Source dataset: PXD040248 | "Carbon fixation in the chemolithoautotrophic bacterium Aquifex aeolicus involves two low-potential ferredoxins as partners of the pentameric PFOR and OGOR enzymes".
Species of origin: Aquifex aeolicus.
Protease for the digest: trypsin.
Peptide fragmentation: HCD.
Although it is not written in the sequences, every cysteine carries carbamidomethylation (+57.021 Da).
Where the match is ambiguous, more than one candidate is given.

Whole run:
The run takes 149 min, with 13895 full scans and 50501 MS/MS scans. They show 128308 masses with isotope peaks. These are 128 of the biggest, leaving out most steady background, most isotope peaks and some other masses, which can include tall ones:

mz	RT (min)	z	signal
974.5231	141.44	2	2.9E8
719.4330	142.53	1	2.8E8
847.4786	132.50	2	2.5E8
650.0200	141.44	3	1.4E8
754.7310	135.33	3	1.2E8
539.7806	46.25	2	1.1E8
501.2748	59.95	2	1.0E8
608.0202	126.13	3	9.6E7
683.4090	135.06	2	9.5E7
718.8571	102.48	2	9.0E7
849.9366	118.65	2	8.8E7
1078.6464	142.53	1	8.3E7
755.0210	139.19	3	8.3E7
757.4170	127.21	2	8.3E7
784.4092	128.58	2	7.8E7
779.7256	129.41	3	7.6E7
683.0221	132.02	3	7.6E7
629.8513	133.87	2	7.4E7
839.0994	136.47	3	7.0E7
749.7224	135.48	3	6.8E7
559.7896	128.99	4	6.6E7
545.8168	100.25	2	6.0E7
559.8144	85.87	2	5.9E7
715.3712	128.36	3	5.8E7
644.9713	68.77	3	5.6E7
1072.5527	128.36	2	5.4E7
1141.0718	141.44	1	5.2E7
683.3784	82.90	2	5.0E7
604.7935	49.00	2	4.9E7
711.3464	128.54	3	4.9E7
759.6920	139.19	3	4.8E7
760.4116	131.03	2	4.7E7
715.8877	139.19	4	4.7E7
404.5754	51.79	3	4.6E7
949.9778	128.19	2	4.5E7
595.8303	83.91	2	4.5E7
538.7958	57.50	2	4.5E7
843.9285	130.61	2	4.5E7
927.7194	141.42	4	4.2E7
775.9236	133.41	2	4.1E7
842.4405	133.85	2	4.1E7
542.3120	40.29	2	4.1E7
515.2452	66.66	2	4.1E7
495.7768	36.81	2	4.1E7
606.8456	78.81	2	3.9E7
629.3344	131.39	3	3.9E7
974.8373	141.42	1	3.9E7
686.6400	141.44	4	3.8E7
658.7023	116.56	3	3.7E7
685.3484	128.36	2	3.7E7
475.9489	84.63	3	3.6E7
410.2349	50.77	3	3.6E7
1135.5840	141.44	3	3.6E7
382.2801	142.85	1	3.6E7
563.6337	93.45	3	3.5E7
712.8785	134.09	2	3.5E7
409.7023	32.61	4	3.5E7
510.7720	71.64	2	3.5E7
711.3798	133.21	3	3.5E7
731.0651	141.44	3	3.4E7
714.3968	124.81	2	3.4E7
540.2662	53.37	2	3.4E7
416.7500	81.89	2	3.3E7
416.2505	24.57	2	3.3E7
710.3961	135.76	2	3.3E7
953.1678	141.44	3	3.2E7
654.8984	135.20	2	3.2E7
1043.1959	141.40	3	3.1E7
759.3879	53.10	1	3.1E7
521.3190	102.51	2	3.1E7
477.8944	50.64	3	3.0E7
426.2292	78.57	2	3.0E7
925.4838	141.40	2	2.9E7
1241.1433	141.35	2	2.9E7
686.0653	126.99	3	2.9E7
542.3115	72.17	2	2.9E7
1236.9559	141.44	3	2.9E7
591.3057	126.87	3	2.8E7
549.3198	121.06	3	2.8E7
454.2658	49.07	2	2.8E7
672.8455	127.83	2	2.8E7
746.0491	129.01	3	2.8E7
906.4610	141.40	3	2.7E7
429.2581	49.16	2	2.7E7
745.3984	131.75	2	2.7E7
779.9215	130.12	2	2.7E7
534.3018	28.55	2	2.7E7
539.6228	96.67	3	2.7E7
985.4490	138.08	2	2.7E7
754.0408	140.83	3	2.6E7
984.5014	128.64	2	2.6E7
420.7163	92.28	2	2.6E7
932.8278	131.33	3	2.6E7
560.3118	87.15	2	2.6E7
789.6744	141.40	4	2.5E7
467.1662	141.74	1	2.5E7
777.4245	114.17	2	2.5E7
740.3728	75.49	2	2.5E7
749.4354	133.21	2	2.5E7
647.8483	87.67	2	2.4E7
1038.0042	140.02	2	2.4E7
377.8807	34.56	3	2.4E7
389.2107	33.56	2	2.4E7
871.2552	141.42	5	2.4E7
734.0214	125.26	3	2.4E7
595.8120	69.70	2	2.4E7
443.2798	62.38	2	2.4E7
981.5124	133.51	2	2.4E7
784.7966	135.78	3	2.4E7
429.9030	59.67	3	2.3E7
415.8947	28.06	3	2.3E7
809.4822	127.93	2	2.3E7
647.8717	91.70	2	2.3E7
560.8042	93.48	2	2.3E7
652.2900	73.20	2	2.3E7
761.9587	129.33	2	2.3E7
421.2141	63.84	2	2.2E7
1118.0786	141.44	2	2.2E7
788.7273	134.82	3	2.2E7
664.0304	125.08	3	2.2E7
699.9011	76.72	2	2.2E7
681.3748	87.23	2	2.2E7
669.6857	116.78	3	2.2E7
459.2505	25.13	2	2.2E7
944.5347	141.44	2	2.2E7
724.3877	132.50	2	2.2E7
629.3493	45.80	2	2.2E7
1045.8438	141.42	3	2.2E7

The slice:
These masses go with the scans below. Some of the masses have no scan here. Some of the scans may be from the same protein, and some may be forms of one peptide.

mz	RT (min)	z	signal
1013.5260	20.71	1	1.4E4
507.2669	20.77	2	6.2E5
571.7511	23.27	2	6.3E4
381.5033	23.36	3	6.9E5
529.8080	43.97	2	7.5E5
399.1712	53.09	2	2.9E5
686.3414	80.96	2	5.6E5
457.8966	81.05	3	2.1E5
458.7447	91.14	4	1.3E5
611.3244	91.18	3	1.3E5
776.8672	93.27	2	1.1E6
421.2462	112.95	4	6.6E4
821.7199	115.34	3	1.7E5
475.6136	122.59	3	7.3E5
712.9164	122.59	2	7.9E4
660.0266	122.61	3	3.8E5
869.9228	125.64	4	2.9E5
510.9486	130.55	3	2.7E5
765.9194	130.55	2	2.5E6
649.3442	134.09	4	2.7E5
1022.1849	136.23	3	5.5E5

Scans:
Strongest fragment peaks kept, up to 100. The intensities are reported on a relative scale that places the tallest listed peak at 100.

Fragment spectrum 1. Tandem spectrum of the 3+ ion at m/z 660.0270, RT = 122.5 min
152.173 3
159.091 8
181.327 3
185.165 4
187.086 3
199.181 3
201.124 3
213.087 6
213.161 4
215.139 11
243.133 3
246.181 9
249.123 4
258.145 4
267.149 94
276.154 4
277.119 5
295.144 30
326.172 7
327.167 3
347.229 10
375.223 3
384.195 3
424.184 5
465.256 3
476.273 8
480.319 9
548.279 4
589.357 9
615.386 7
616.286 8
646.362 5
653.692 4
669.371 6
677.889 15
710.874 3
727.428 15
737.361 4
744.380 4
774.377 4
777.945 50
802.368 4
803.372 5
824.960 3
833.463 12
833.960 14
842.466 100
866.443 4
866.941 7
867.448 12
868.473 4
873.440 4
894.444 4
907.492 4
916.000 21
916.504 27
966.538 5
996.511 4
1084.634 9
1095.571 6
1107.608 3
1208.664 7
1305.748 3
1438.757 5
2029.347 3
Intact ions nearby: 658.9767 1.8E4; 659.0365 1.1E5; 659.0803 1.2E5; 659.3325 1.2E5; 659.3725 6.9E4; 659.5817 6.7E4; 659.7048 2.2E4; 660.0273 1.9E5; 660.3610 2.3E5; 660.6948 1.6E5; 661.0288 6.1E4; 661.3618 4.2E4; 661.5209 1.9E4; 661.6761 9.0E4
Rank 1: FFETVNRPEGLVLETVK (99%)
Assigned peaks:
internal LV-CO 185.165
internal TV 201.124
internal LV 213.161
internal LE-CO 215.139
internal LE 243.133
y2 246.181
internal FE-CO 249.123
a2 267.149
internal FE 277.119
b2 295.144
y3 347.229
b3 424.184
y4 476.273
y5 589.357
y12-NH3²⁺ 669.371
y12²⁺ 677.889
y13²⁺ 727.428
y14²⁺ 777.945
y15-H2O²⁺ 833.463
y15-NH3²⁺ 833.960
y15²⁺ 842.466
b15²⁺ 866.941
b15²⁺ iso1 867.448
b7 894.444
y16²⁺ 916.000
y16²⁺ iso1 916.504
y10 1084.634

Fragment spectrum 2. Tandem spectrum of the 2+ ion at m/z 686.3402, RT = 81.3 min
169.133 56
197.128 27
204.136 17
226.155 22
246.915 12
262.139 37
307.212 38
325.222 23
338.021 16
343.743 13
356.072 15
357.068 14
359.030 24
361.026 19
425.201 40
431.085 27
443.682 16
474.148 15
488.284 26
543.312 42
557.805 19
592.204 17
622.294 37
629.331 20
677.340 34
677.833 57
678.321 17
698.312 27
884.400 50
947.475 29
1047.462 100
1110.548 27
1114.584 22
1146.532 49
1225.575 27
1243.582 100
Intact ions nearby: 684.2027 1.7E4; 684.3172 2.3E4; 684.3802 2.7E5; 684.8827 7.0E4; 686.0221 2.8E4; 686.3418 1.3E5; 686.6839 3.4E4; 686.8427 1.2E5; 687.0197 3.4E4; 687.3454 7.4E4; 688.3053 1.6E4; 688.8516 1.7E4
Rank 1: KPVYWCIYDK (99%)
Assigned peaks:
internal PV-CO 169.133
internal PV 197.128
b2 226.155
y2 262.139
b3-H2O 307.212
b3 325.222
y3 425.201
b4 488.284
y9²⁺ 622.294
parent-H2O²⁺ 677.340
parent-NH3²⁺ 677.833
y5 698.312
y6 884.400
b7 947.475
y7 1047.462
b8 1110.548
y8 1146.532
b9 1225.575
y9 1243.582

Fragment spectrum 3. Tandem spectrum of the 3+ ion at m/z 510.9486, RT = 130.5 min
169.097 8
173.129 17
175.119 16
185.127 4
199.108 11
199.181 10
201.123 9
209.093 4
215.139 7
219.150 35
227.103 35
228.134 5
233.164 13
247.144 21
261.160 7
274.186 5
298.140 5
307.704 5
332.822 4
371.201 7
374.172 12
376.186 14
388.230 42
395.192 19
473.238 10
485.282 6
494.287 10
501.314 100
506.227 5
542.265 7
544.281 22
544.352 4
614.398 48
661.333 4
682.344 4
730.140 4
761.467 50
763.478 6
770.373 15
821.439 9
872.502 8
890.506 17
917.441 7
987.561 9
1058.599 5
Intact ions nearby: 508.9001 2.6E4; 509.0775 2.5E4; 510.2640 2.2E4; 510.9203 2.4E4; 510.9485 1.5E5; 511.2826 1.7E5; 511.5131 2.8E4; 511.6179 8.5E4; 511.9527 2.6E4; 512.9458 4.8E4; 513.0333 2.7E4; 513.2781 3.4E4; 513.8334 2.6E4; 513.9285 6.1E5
Rank 1: FVEPAPEFLINVR (99%)
Assigned peaks:
internal PA 169.097
y1 175.119
internal EP-CO 199.108
internal EP-H2O 209.093
a2 219.150
internal EP 227.103
internal IN 228.134
internal FL-CO 233.164
b2 247.144
internal FL 261.160
y2 274.186
internal EPA 298.140
y5²⁺ 307.704
y3-NH3 371.201
internal PEF 374.172
b3 376.186
y3 388.230
internal EPAP 395.192
b4 473.238
y8-H2O²⁺ 485.282
y8²⁺ 494.287
y4 501.314
internal PAPEF 542.265
b5 544.281
y5 614.398
y6 761.467
b7 770.373
y7-H2O 872.502
y7 890.506
b8 917.441
y8 987.561
y9 1058.599

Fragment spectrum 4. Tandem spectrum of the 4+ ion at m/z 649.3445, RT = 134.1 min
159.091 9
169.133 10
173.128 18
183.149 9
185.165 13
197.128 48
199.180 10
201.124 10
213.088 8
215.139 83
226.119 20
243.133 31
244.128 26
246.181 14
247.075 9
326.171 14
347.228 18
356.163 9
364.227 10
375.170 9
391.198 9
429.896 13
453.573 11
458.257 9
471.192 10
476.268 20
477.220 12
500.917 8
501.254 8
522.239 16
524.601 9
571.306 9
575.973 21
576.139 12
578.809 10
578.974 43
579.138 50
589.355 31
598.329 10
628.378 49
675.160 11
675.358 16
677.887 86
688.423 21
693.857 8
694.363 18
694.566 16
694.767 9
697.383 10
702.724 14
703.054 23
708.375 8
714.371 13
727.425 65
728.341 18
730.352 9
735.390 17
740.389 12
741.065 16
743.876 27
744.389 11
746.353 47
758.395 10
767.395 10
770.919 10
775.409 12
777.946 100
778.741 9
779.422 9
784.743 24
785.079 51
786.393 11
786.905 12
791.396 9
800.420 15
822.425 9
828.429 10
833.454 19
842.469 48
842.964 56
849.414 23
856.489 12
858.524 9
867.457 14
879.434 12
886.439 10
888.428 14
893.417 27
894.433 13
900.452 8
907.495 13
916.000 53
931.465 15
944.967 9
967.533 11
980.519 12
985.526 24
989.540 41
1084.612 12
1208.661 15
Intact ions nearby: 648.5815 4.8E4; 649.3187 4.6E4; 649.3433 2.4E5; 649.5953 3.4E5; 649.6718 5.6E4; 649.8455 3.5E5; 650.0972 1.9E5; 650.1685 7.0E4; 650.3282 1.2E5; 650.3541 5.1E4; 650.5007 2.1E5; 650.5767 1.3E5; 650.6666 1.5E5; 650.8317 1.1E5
Compared with scan 1, this peptide measures about 616.29 Da heavier. The peaks in common include that scan's y4, y5, y10, y12²⁺, y13²⁺, y14²⁺, y15²⁺ and y16²⁺.
Rank 1: ELMDKFFETVNRPEGLVLETVK (99%)
Assigned peaks:
internal TV-CO 173.128
internal TV 201.124
a2 215.139
b2 243.133
internal DK 244.128
y2 246.181
internal MD 247.075
y3 347.228
b3-H2O 356.163
internal MDK 375.170
internal DKF 391.198
y4-H2O 458.257
b4-H2O 471.192
y4 476.268
internal MDKF 522.239
y5 589.355
y12²⁺ 677.887
y6 688.423
y18³⁺ 702.724
y18³⁺ iso1 703.054
y13²⁺ 727.425
y19³⁺ 741.065
b6-H2O 746.353
y14²⁺ 777.946
y20³⁺ 784.743
y20³⁺ iso1 785.079
y15-H2O²⁺ 833.454
y15²⁺ 842.469
y15²⁺ iso1 842.964
y8 858.524
b15-H2O²⁺ 888.428
b7-H2O 893.417
y16-NH3²⁺ 907.495
y16²⁺ 916.000
b16-H2O²⁺ 944.967
y17-H2O²⁺ 980.519
y17²⁺ 989.540
y10 1084.612

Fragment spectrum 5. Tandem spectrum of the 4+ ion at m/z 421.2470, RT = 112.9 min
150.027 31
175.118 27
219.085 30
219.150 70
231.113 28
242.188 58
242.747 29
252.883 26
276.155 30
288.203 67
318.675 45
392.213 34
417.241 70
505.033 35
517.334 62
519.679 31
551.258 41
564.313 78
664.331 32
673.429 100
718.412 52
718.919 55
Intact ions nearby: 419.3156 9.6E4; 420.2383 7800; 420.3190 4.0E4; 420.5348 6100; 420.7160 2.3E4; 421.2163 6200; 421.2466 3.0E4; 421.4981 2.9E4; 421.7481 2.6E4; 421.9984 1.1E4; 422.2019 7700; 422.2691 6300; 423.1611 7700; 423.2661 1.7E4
Rank 1: VFDANHLIVGVLKEK (80%) or anything else (20%)
Assigned peaks:
a2 219.150
y2 276.155
y4 517.334
y6 673.429
y13²⁺ 718.412
y13²⁺ iso1 718.919

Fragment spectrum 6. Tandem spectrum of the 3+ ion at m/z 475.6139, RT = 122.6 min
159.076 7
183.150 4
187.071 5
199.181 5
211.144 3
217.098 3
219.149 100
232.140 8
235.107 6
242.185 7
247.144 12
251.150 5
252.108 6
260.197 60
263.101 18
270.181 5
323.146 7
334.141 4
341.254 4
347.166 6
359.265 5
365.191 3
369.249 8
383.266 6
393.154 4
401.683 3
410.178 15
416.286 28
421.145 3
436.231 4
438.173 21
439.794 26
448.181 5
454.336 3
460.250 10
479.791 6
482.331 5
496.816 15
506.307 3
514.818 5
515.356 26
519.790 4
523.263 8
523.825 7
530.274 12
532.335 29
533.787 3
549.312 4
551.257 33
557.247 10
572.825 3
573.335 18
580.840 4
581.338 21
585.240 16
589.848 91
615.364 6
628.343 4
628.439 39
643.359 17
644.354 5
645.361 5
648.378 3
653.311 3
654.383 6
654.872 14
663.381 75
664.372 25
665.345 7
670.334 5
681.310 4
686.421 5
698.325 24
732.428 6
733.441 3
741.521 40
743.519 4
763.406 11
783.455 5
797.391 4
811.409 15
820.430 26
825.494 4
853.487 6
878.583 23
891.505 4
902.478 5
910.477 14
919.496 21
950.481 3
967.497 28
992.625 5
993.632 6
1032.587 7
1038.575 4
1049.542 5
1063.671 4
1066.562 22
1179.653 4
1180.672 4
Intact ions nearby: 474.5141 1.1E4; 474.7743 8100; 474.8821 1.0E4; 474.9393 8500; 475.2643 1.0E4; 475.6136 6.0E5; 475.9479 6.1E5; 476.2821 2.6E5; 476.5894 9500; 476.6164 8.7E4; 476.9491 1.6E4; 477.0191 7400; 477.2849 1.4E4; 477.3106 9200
Rank 1: VFDANHLIVGVLK (99%)
Assigned peaks:
internal DA-CO 159.076
internal DA 187.071
a2 219.149
internal FD-CO 235.107
y2-H2O 242.185
b2 247.144
internal HL 251.150
internal NH 252.108
y2 260.197
internal FD 263.101
internal IVG 270.181
internal ANH 323.146
internal FDA 334.141
y3-H2O 341.254
y3 359.265
internal NHL 365.191
internal IVGV 369.249
internal LIVG 383.266
y4 416.286
internal ANHL 436.231
internal DANH 438.173
y8²⁺ 439.794
internal FDAN 448.181
y9²⁺ 496.816
y5 515.356
y10-NH3²⁺ 523.825
y10²⁺ 532.335
b10²⁺ 533.787
y11-H2O²⁺ 580.840
y11-NH3²⁺ 581.338
y11²⁺ 589.848
y6 628.439
y12-H2O²⁺ 654.383
y12-NH3²⁺ 654.872
y12²⁺ 663.381
y7 741.521
b7 797.391
y8 878.583
b8 910.477
y9 992.625
y9 iso1 993.632
a10 1038.575
b10-NH3 1049.542
y10 1063.671
b10 1066.562
Probably mixed in: RLMELPIIIDGR, charge 3, m/z 475.95; its peaks: y2 232.140, y3 347.166, y4 460.250, b4 530.274, y5 573.335, b5 643.359, y6 686.421

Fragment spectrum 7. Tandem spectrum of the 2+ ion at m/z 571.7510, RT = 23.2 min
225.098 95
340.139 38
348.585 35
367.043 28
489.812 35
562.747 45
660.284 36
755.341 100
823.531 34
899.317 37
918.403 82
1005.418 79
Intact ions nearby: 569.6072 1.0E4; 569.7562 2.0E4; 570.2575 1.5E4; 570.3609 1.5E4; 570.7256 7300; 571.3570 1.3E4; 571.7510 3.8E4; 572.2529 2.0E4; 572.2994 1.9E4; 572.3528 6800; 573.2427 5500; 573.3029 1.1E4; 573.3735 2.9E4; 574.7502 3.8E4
Rank 1: HSYPHCWR (90%)
Assigned peaks:
b2 225.098
parent-H2O²⁺ 562.747
y5 755.341
y6 918.403
y7 1005.418

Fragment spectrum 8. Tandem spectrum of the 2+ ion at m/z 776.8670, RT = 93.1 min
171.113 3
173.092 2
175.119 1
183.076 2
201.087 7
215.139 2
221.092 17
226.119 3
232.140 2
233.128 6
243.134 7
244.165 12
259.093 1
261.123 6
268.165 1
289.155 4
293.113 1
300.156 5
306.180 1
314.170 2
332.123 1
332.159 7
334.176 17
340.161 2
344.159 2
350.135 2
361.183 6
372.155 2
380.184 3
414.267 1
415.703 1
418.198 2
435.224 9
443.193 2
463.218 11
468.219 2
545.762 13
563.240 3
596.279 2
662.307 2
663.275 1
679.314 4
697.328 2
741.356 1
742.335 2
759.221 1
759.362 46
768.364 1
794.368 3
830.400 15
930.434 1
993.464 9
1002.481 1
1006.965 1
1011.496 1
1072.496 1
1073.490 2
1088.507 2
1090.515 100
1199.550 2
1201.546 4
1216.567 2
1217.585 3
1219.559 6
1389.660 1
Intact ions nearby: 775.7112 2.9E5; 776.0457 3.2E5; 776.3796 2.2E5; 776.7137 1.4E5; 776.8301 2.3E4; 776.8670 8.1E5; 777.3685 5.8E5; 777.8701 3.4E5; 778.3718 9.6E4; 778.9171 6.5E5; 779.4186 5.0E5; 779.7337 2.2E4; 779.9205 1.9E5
Rank 1: YGLEPYAPVSDEGR (99%)
Assigned peaks:
internal GL 171.113
y1 175.119
internal LE-CO 215.139
b2 221.092
y2 232.140
internal PY-CO 233.128
internal LE 243.134
internal PY 261.123
internal APV 268.165
internal GLE 300.156
a3 306.180
internal PYA 332.159
b3 334.176
y3-NH3 344.159
y3 361.183
y7²⁺ 380.184
y8²⁺ 415.703
a4 435.224
b4 463.218
y10²⁺ 545.762
y5 563.240
y6 662.307
y7-H2O 741.356
y7-NH3 742.335
y7 759.362
b7 794.368
y8 830.400
y9 993.464
y10-H2O 1072.496
y10-NH3 1073.490
y10 1090.515
y11-H2O 1201.546
y11 1219.559
y13 1389.660
Probably mixed in: EAIPQGGGAQTVQSAEEEEGIPK, charge 3, m/z 775.71; its peaks: b2 201.087, y2 244.165, b3 314.170, y4 414.267, y8 930.434, y10 1088.507, y11 1216.567

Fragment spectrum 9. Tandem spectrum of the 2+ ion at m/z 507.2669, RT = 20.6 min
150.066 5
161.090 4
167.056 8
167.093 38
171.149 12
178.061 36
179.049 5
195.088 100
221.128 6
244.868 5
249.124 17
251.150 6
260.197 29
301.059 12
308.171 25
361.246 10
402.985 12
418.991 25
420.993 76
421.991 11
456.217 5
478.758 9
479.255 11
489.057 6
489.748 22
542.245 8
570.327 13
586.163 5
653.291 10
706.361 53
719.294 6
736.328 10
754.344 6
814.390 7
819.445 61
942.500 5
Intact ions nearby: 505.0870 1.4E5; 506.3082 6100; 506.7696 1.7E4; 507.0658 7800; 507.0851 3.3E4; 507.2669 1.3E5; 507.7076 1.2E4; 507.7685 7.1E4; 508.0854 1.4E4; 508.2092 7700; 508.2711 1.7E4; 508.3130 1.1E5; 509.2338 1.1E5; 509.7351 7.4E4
Rank 1: GHLSEETLK (99%)
Assigned peaks:
a2 167.093
b2 195.088
internal HL 251.150
y2 260.197
b3 308.171
y3 361.246
y8²⁺ 478.758
b6 653.291
y6 706.361
b7-H2O 736.328
b7 754.344
y7 819.445

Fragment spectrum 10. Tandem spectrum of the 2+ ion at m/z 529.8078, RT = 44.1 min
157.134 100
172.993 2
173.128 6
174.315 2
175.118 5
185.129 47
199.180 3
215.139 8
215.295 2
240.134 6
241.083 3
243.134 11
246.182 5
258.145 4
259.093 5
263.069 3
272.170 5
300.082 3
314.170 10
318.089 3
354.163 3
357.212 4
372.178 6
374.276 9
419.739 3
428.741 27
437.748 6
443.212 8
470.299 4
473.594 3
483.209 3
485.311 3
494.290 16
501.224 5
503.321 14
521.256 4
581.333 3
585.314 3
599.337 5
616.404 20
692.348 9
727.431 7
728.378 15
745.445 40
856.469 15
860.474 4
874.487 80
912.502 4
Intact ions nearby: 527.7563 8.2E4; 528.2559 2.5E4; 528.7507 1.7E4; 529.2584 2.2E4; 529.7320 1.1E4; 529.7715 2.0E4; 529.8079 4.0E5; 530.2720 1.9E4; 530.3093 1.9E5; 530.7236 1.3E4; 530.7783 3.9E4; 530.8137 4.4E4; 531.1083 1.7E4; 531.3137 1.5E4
Rank 1: ALEEIEKVK (99%)
Assigned peaks:
a2 157.134
b2 185.129
internal LE-CO 215.139
internal EK-H2O 240.134
internal EE-H2O 241.083
internal LE 243.134
y2 246.182
internal EK 258.145
internal EE 259.093
b3 314.170
internal LEE-H2O 354.163
internal EKV 357.212
internal LEE 372.178
y3 374.276
y7-H2O²⁺ 428.741
y7²⁺ 437.748
b4 443.212
internal IEKV 470.299
y4-H2O 485.311
y8²⁺ 494.290
y4 503.321
y5 616.404
y6-H2O 727.431
y6 745.445
y7-H2O 856.469
y7 874.487
b8 912.502

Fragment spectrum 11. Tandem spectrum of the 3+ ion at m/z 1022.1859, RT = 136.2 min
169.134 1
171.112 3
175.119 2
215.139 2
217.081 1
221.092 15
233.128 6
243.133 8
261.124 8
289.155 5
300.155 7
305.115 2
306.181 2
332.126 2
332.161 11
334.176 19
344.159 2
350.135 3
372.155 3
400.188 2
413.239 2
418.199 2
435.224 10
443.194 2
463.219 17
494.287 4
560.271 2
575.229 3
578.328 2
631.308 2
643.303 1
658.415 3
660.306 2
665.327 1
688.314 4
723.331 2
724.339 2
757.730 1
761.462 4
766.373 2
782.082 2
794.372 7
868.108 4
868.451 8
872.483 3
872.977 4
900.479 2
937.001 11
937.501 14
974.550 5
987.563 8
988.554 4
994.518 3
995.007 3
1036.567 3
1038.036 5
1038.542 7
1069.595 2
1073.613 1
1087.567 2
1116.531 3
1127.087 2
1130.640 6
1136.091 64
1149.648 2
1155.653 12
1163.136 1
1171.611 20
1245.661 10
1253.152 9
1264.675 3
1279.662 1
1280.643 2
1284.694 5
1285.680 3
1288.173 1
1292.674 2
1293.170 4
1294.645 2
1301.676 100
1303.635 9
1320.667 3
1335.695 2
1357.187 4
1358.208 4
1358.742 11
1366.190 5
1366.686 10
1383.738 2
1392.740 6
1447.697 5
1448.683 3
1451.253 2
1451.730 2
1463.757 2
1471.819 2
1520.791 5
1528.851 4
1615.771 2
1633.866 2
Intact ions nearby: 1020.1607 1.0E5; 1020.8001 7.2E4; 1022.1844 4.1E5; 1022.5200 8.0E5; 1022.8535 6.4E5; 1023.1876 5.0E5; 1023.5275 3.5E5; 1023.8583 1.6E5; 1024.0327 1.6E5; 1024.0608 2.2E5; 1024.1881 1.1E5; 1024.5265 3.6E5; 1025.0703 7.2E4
Relative to scan 8, the neutral mass is about 1511.82 Da heavier. Shared peaks include scan 8's b2, b3, b4, b7 and y1. Shifted by that mass, divided by the ion's charge: scan 8's y7²⁺ to 1136.091 (y20²⁺ here), y8²⁺ to 1171.611 (y21²⁺ here), y10²⁺ to 1301.676 (y23²⁺ here).
Rank 1: YGLEPYAPVSDEGRFVEPAPEFLINVR (99%)
Assigned peaks:
internal GL 171.112
y1 175.119
internal LE-CO 215.139
b2 221.092
internal PY-CO 233.128
internal LE 243.133
internal PY 261.124
internal GLE 300.155
a3 306.181
internal PYA 332.161
b3 334.176
a4 435.224
b4 463.219
y8²⁺ 494.287
b5 560.271
y10²⁺ 578.328
b6 723.331
y6 761.462
a7 766.373
b7 794.372
y15²⁺ 872.483
y16²⁺ 937.001
y16²⁺ iso1 937.501
y8 987.563
y17²⁺ 994.518
y18²⁺ 1038.036
y18²⁺ iso1 1038.542
y19²⁺ 1087.567
y20-H2O²⁺ 1127.087
y20²⁺ 1136.091
y10 1155.653
y21²⁺ 1171.611
y22²⁺ 1253.152
y11 1284.694
y23-H2O²⁺ 1292.674
y23-H2O²⁺ iso1 1293.170
y23²⁺ 1301.676
y24-H2O²⁺ 1357.187
y24²⁺ 1366.190
y24²⁺ iso1 1366.686
y26²⁺ 1451.253

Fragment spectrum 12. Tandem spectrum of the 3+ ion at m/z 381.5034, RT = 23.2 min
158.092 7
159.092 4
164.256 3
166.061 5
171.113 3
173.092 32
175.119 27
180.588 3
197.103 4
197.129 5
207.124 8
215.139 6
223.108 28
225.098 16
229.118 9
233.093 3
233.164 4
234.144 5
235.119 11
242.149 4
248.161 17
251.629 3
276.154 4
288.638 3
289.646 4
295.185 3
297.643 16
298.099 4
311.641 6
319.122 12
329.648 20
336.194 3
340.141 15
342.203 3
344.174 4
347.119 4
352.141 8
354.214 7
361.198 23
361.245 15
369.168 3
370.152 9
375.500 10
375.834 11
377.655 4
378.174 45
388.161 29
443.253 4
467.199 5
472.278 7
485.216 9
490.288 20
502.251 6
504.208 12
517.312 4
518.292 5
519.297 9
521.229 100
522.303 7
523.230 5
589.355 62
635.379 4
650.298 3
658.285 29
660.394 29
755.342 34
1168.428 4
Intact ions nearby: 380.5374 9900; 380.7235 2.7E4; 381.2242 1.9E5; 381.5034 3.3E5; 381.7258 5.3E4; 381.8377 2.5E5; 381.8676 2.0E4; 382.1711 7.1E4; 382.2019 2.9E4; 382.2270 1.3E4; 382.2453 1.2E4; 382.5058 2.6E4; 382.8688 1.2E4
Rank 1: HSYPHCWR (99%)
Assigned peaks:
y1-NH3 158.092
immonium W 159.092
y1 175.119
a2 197.103
internal PH-CO 207.124
b2 225.098
internal PH 235.119
internal HC 298.099
b5²⁺ 311.641
internal CW-CO 319.122
y4²⁺ 329.648
y2-NH3 344.174
internal CW 347.119
y2 361.198
b3-H2O 370.152
parent-H2O³⁺ 375.500
parent-H2O³⁺ iso1 375.834
y5²⁺ 378.174
b3 388.161
b4-H2O 467.199
b4 485.216
y3 521.229
y4 658.285
y5 755.342

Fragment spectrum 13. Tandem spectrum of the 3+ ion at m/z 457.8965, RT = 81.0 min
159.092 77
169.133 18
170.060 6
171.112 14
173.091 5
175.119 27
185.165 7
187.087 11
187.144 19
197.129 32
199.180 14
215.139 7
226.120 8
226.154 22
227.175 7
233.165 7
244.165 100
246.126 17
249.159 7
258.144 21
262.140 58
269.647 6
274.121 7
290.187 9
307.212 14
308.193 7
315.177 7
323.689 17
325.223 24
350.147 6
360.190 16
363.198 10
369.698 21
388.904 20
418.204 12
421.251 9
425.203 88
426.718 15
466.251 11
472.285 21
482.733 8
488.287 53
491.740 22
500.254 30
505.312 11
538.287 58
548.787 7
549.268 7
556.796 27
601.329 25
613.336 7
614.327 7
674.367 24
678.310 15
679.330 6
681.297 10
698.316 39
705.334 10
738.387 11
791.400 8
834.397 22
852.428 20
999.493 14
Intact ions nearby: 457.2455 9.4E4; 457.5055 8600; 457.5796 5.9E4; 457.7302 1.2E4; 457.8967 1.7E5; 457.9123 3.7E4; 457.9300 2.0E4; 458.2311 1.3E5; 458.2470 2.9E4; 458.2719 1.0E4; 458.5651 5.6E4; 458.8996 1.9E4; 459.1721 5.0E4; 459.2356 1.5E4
Same neutral mass as scan 2, at another charge and at about the same time. The peaks in common include that scan's b2, b3, b4, y2, y3 and y5.
Rank 1: KPVYWCIYDK (99%)
Assigned peaks:
immonium W 159.092
internal PV-CO 169.133
internal PV 197.129
b2 226.154
internal CI-CO 246.126
y2 262.140
y4²⁺ 269.647
internal CI 274.121
b3-H2O 307.212
b3-NH3 308.193
b3 325.223
internal YW 350.147
internal PVY 360.190
y3 425.203
b4 488.287
y4 538.287
b5 674.367
y5-NH3 681.297
y5 698.316
b6 834.397

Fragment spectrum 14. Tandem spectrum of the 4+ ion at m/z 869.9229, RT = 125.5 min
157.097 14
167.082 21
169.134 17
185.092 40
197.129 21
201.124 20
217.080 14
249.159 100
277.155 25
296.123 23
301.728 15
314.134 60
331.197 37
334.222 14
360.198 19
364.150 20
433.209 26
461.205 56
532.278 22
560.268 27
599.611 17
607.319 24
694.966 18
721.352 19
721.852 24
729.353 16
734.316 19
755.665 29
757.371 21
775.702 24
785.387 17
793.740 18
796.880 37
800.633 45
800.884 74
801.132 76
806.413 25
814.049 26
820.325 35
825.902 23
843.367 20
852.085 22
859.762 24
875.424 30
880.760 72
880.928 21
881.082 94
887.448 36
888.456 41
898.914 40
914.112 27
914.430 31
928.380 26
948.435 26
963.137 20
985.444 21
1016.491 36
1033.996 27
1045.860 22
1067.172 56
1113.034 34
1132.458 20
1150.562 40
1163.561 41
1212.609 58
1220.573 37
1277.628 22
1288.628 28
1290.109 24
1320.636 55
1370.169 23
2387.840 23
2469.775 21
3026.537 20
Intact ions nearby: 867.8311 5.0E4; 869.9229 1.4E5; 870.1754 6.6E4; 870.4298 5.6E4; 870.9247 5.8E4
Rank 1: IYPSEFVSLDTGTGLVHM[Oxidation]APGHGQEDYVVGQR picked at isotope +1 (90%)
Assigned peaks:
a2 249.159
b2 277.155
internal PSE-H2O 296.123
internal PSE 314.134
y3 360.198
internal SEF 364.150
internal PSEF 461.205
y16³⁺ 599.611
y13²⁺ 721.352
y13²⁺ iso1 721.852
y22³⁺ 775.702
y30⁴⁺ 800.633
y30⁴⁺ iso1 800.884
y30⁴⁺ iso2 801.132
y23³⁺ 814.049
b25³⁺ 880.760
y16²⁺ 898.914
y17²⁺ 948.435
y30³⁺ 1067.172
y10 1150.562
b22²⁺ 1163.561
y23²⁺ 1220.573
b25²⁺ 1320.636
y26²⁺ 1370.169

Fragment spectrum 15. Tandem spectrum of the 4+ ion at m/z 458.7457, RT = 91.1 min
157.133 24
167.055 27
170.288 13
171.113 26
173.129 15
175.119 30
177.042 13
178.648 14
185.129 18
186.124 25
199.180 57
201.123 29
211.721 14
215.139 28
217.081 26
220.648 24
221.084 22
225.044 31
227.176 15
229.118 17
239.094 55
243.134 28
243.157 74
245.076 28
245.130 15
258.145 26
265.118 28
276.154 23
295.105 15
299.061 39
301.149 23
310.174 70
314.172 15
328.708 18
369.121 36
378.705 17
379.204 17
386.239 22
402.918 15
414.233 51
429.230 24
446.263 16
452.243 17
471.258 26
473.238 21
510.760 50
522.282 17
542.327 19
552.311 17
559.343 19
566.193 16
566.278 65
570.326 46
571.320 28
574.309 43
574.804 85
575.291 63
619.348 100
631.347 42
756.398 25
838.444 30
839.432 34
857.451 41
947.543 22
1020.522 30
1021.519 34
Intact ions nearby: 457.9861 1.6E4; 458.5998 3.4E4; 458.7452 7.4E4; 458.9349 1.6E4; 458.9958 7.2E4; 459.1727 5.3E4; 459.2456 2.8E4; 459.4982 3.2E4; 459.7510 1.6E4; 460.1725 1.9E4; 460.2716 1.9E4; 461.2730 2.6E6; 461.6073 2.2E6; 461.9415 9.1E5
Rank 1: GKDLVGLEYTHPFVEK (99%)
Assigned peaks:
b2 186.124
y2-H2O 258.145
y2 276.154
b3 301.149
y5²⁺ 310.174
y6²⁺ 378.705
a4 386.239
b4 414.233
y7²⁺ 429.230
internal PFVE 473.238
y8²⁺ 510.760
y4 522.282
a6 542.327
b6-H2O 552.311
y9-H2O²⁺ 566.278
b6 570.326
y9²⁺ 575.291
y5 619.348
y6 756.398
y7-H2O 839.432
y7 857.451
y8 1020.522
y8 iso1 1021.519

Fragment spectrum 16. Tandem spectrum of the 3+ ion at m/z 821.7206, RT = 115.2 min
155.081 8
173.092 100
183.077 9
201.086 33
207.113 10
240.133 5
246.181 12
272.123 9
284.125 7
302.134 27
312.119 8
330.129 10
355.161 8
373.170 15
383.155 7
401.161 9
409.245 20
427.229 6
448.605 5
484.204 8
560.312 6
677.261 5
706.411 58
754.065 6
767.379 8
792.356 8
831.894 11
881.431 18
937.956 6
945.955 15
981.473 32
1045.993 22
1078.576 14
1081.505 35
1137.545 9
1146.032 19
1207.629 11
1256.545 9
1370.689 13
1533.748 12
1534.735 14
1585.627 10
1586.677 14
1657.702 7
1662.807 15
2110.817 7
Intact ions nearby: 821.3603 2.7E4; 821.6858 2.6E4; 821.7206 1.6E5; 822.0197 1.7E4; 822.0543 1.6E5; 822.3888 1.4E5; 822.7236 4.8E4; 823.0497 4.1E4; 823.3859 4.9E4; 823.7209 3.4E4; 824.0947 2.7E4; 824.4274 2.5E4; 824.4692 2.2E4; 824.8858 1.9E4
Rank 1: TAEAEAEVEYYEKEDPSIYVK (99%)
Assigned peaks:
b2-H2O 155.081
b2 173.092
internal AE-H2O 183.077
internal AE 201.086
y2 246.181
internal AEA 272.123
b3-H2O 284.125
b3 302.134
internal EAE-H2O 312.119
internal EAE 330.129
b4-H2O 355.161
b4 373.170
y3 409.245
b5-H2O 484.204
internal PSIYV 560.312
y6 706.411
y12²⁺ 767.379
y13²⁺ 831.894
y14²⁺ 881.431
y15²⁺ 945.955
y16²⁺ 981.473
y17²⁺ 1045.993
y9 1078.576
y18²⁺ 1081.505
y19²⁺ 1146.032
y10 1207.629
b11 1256.545
y11 1370.689
y12 1533.748
y13 1662.807

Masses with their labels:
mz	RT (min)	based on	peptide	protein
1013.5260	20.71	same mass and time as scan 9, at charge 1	GHLSEETLK	ileS
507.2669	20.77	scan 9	GHLSEETLK	ileS
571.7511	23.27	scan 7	HSYPHCWR	ileS
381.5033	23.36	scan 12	HSYPHCWR	ileS
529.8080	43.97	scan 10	ALEEIEKVK	ileS
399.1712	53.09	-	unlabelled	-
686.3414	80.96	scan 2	KPVYWCIYDK	ileS
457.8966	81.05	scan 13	KPVYWCIYDK	ileS
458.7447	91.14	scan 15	GKDLVGLEYTHPFVEK	ileS
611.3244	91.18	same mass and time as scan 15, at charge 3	GKDLVGLEYTHPFVEK	ileS
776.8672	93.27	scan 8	YGLEPYAPVSDEGR	ileS
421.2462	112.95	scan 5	VFDANHLIVGVLKEK (uncertain)	ileS, if the peptide is right
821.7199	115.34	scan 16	TAEAEAEVEYYEKEDPSIYVK	ileS
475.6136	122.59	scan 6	VFDANHLIVGVLK	ileS
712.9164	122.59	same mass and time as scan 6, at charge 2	VFDANHLIVGVLK	ileS
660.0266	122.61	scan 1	FFETVNRPEGLVLETVK	ileS
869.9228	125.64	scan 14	IYPSEFVSLDTGTGLVHM[Oxidation]APGHGQEDYVVGQR picked at isotope +1	ileS
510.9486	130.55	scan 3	FVEPAPEFLINVR	ileS
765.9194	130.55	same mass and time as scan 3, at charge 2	FVEPAPEFLINVR	ileS
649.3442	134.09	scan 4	ELMDKFFETVNRPEGLVLETVK	ileS
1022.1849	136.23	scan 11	YGLEPYAPVSDEGRFVEPAPEFLINVR	ileS

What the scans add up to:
- Scans 1, 2, 3, 4, 6, 7, 8, 9, 10, 11, 12, 13, 14, 15 and 16: 13 peptides of Isoleucine--tRNA ligase (ileS, O66651). These scans cover residues 188-218, 275-312, 317-325, 330-401, 414-421 and 451-459 of its 956 residues. Scan 5 may belong here too.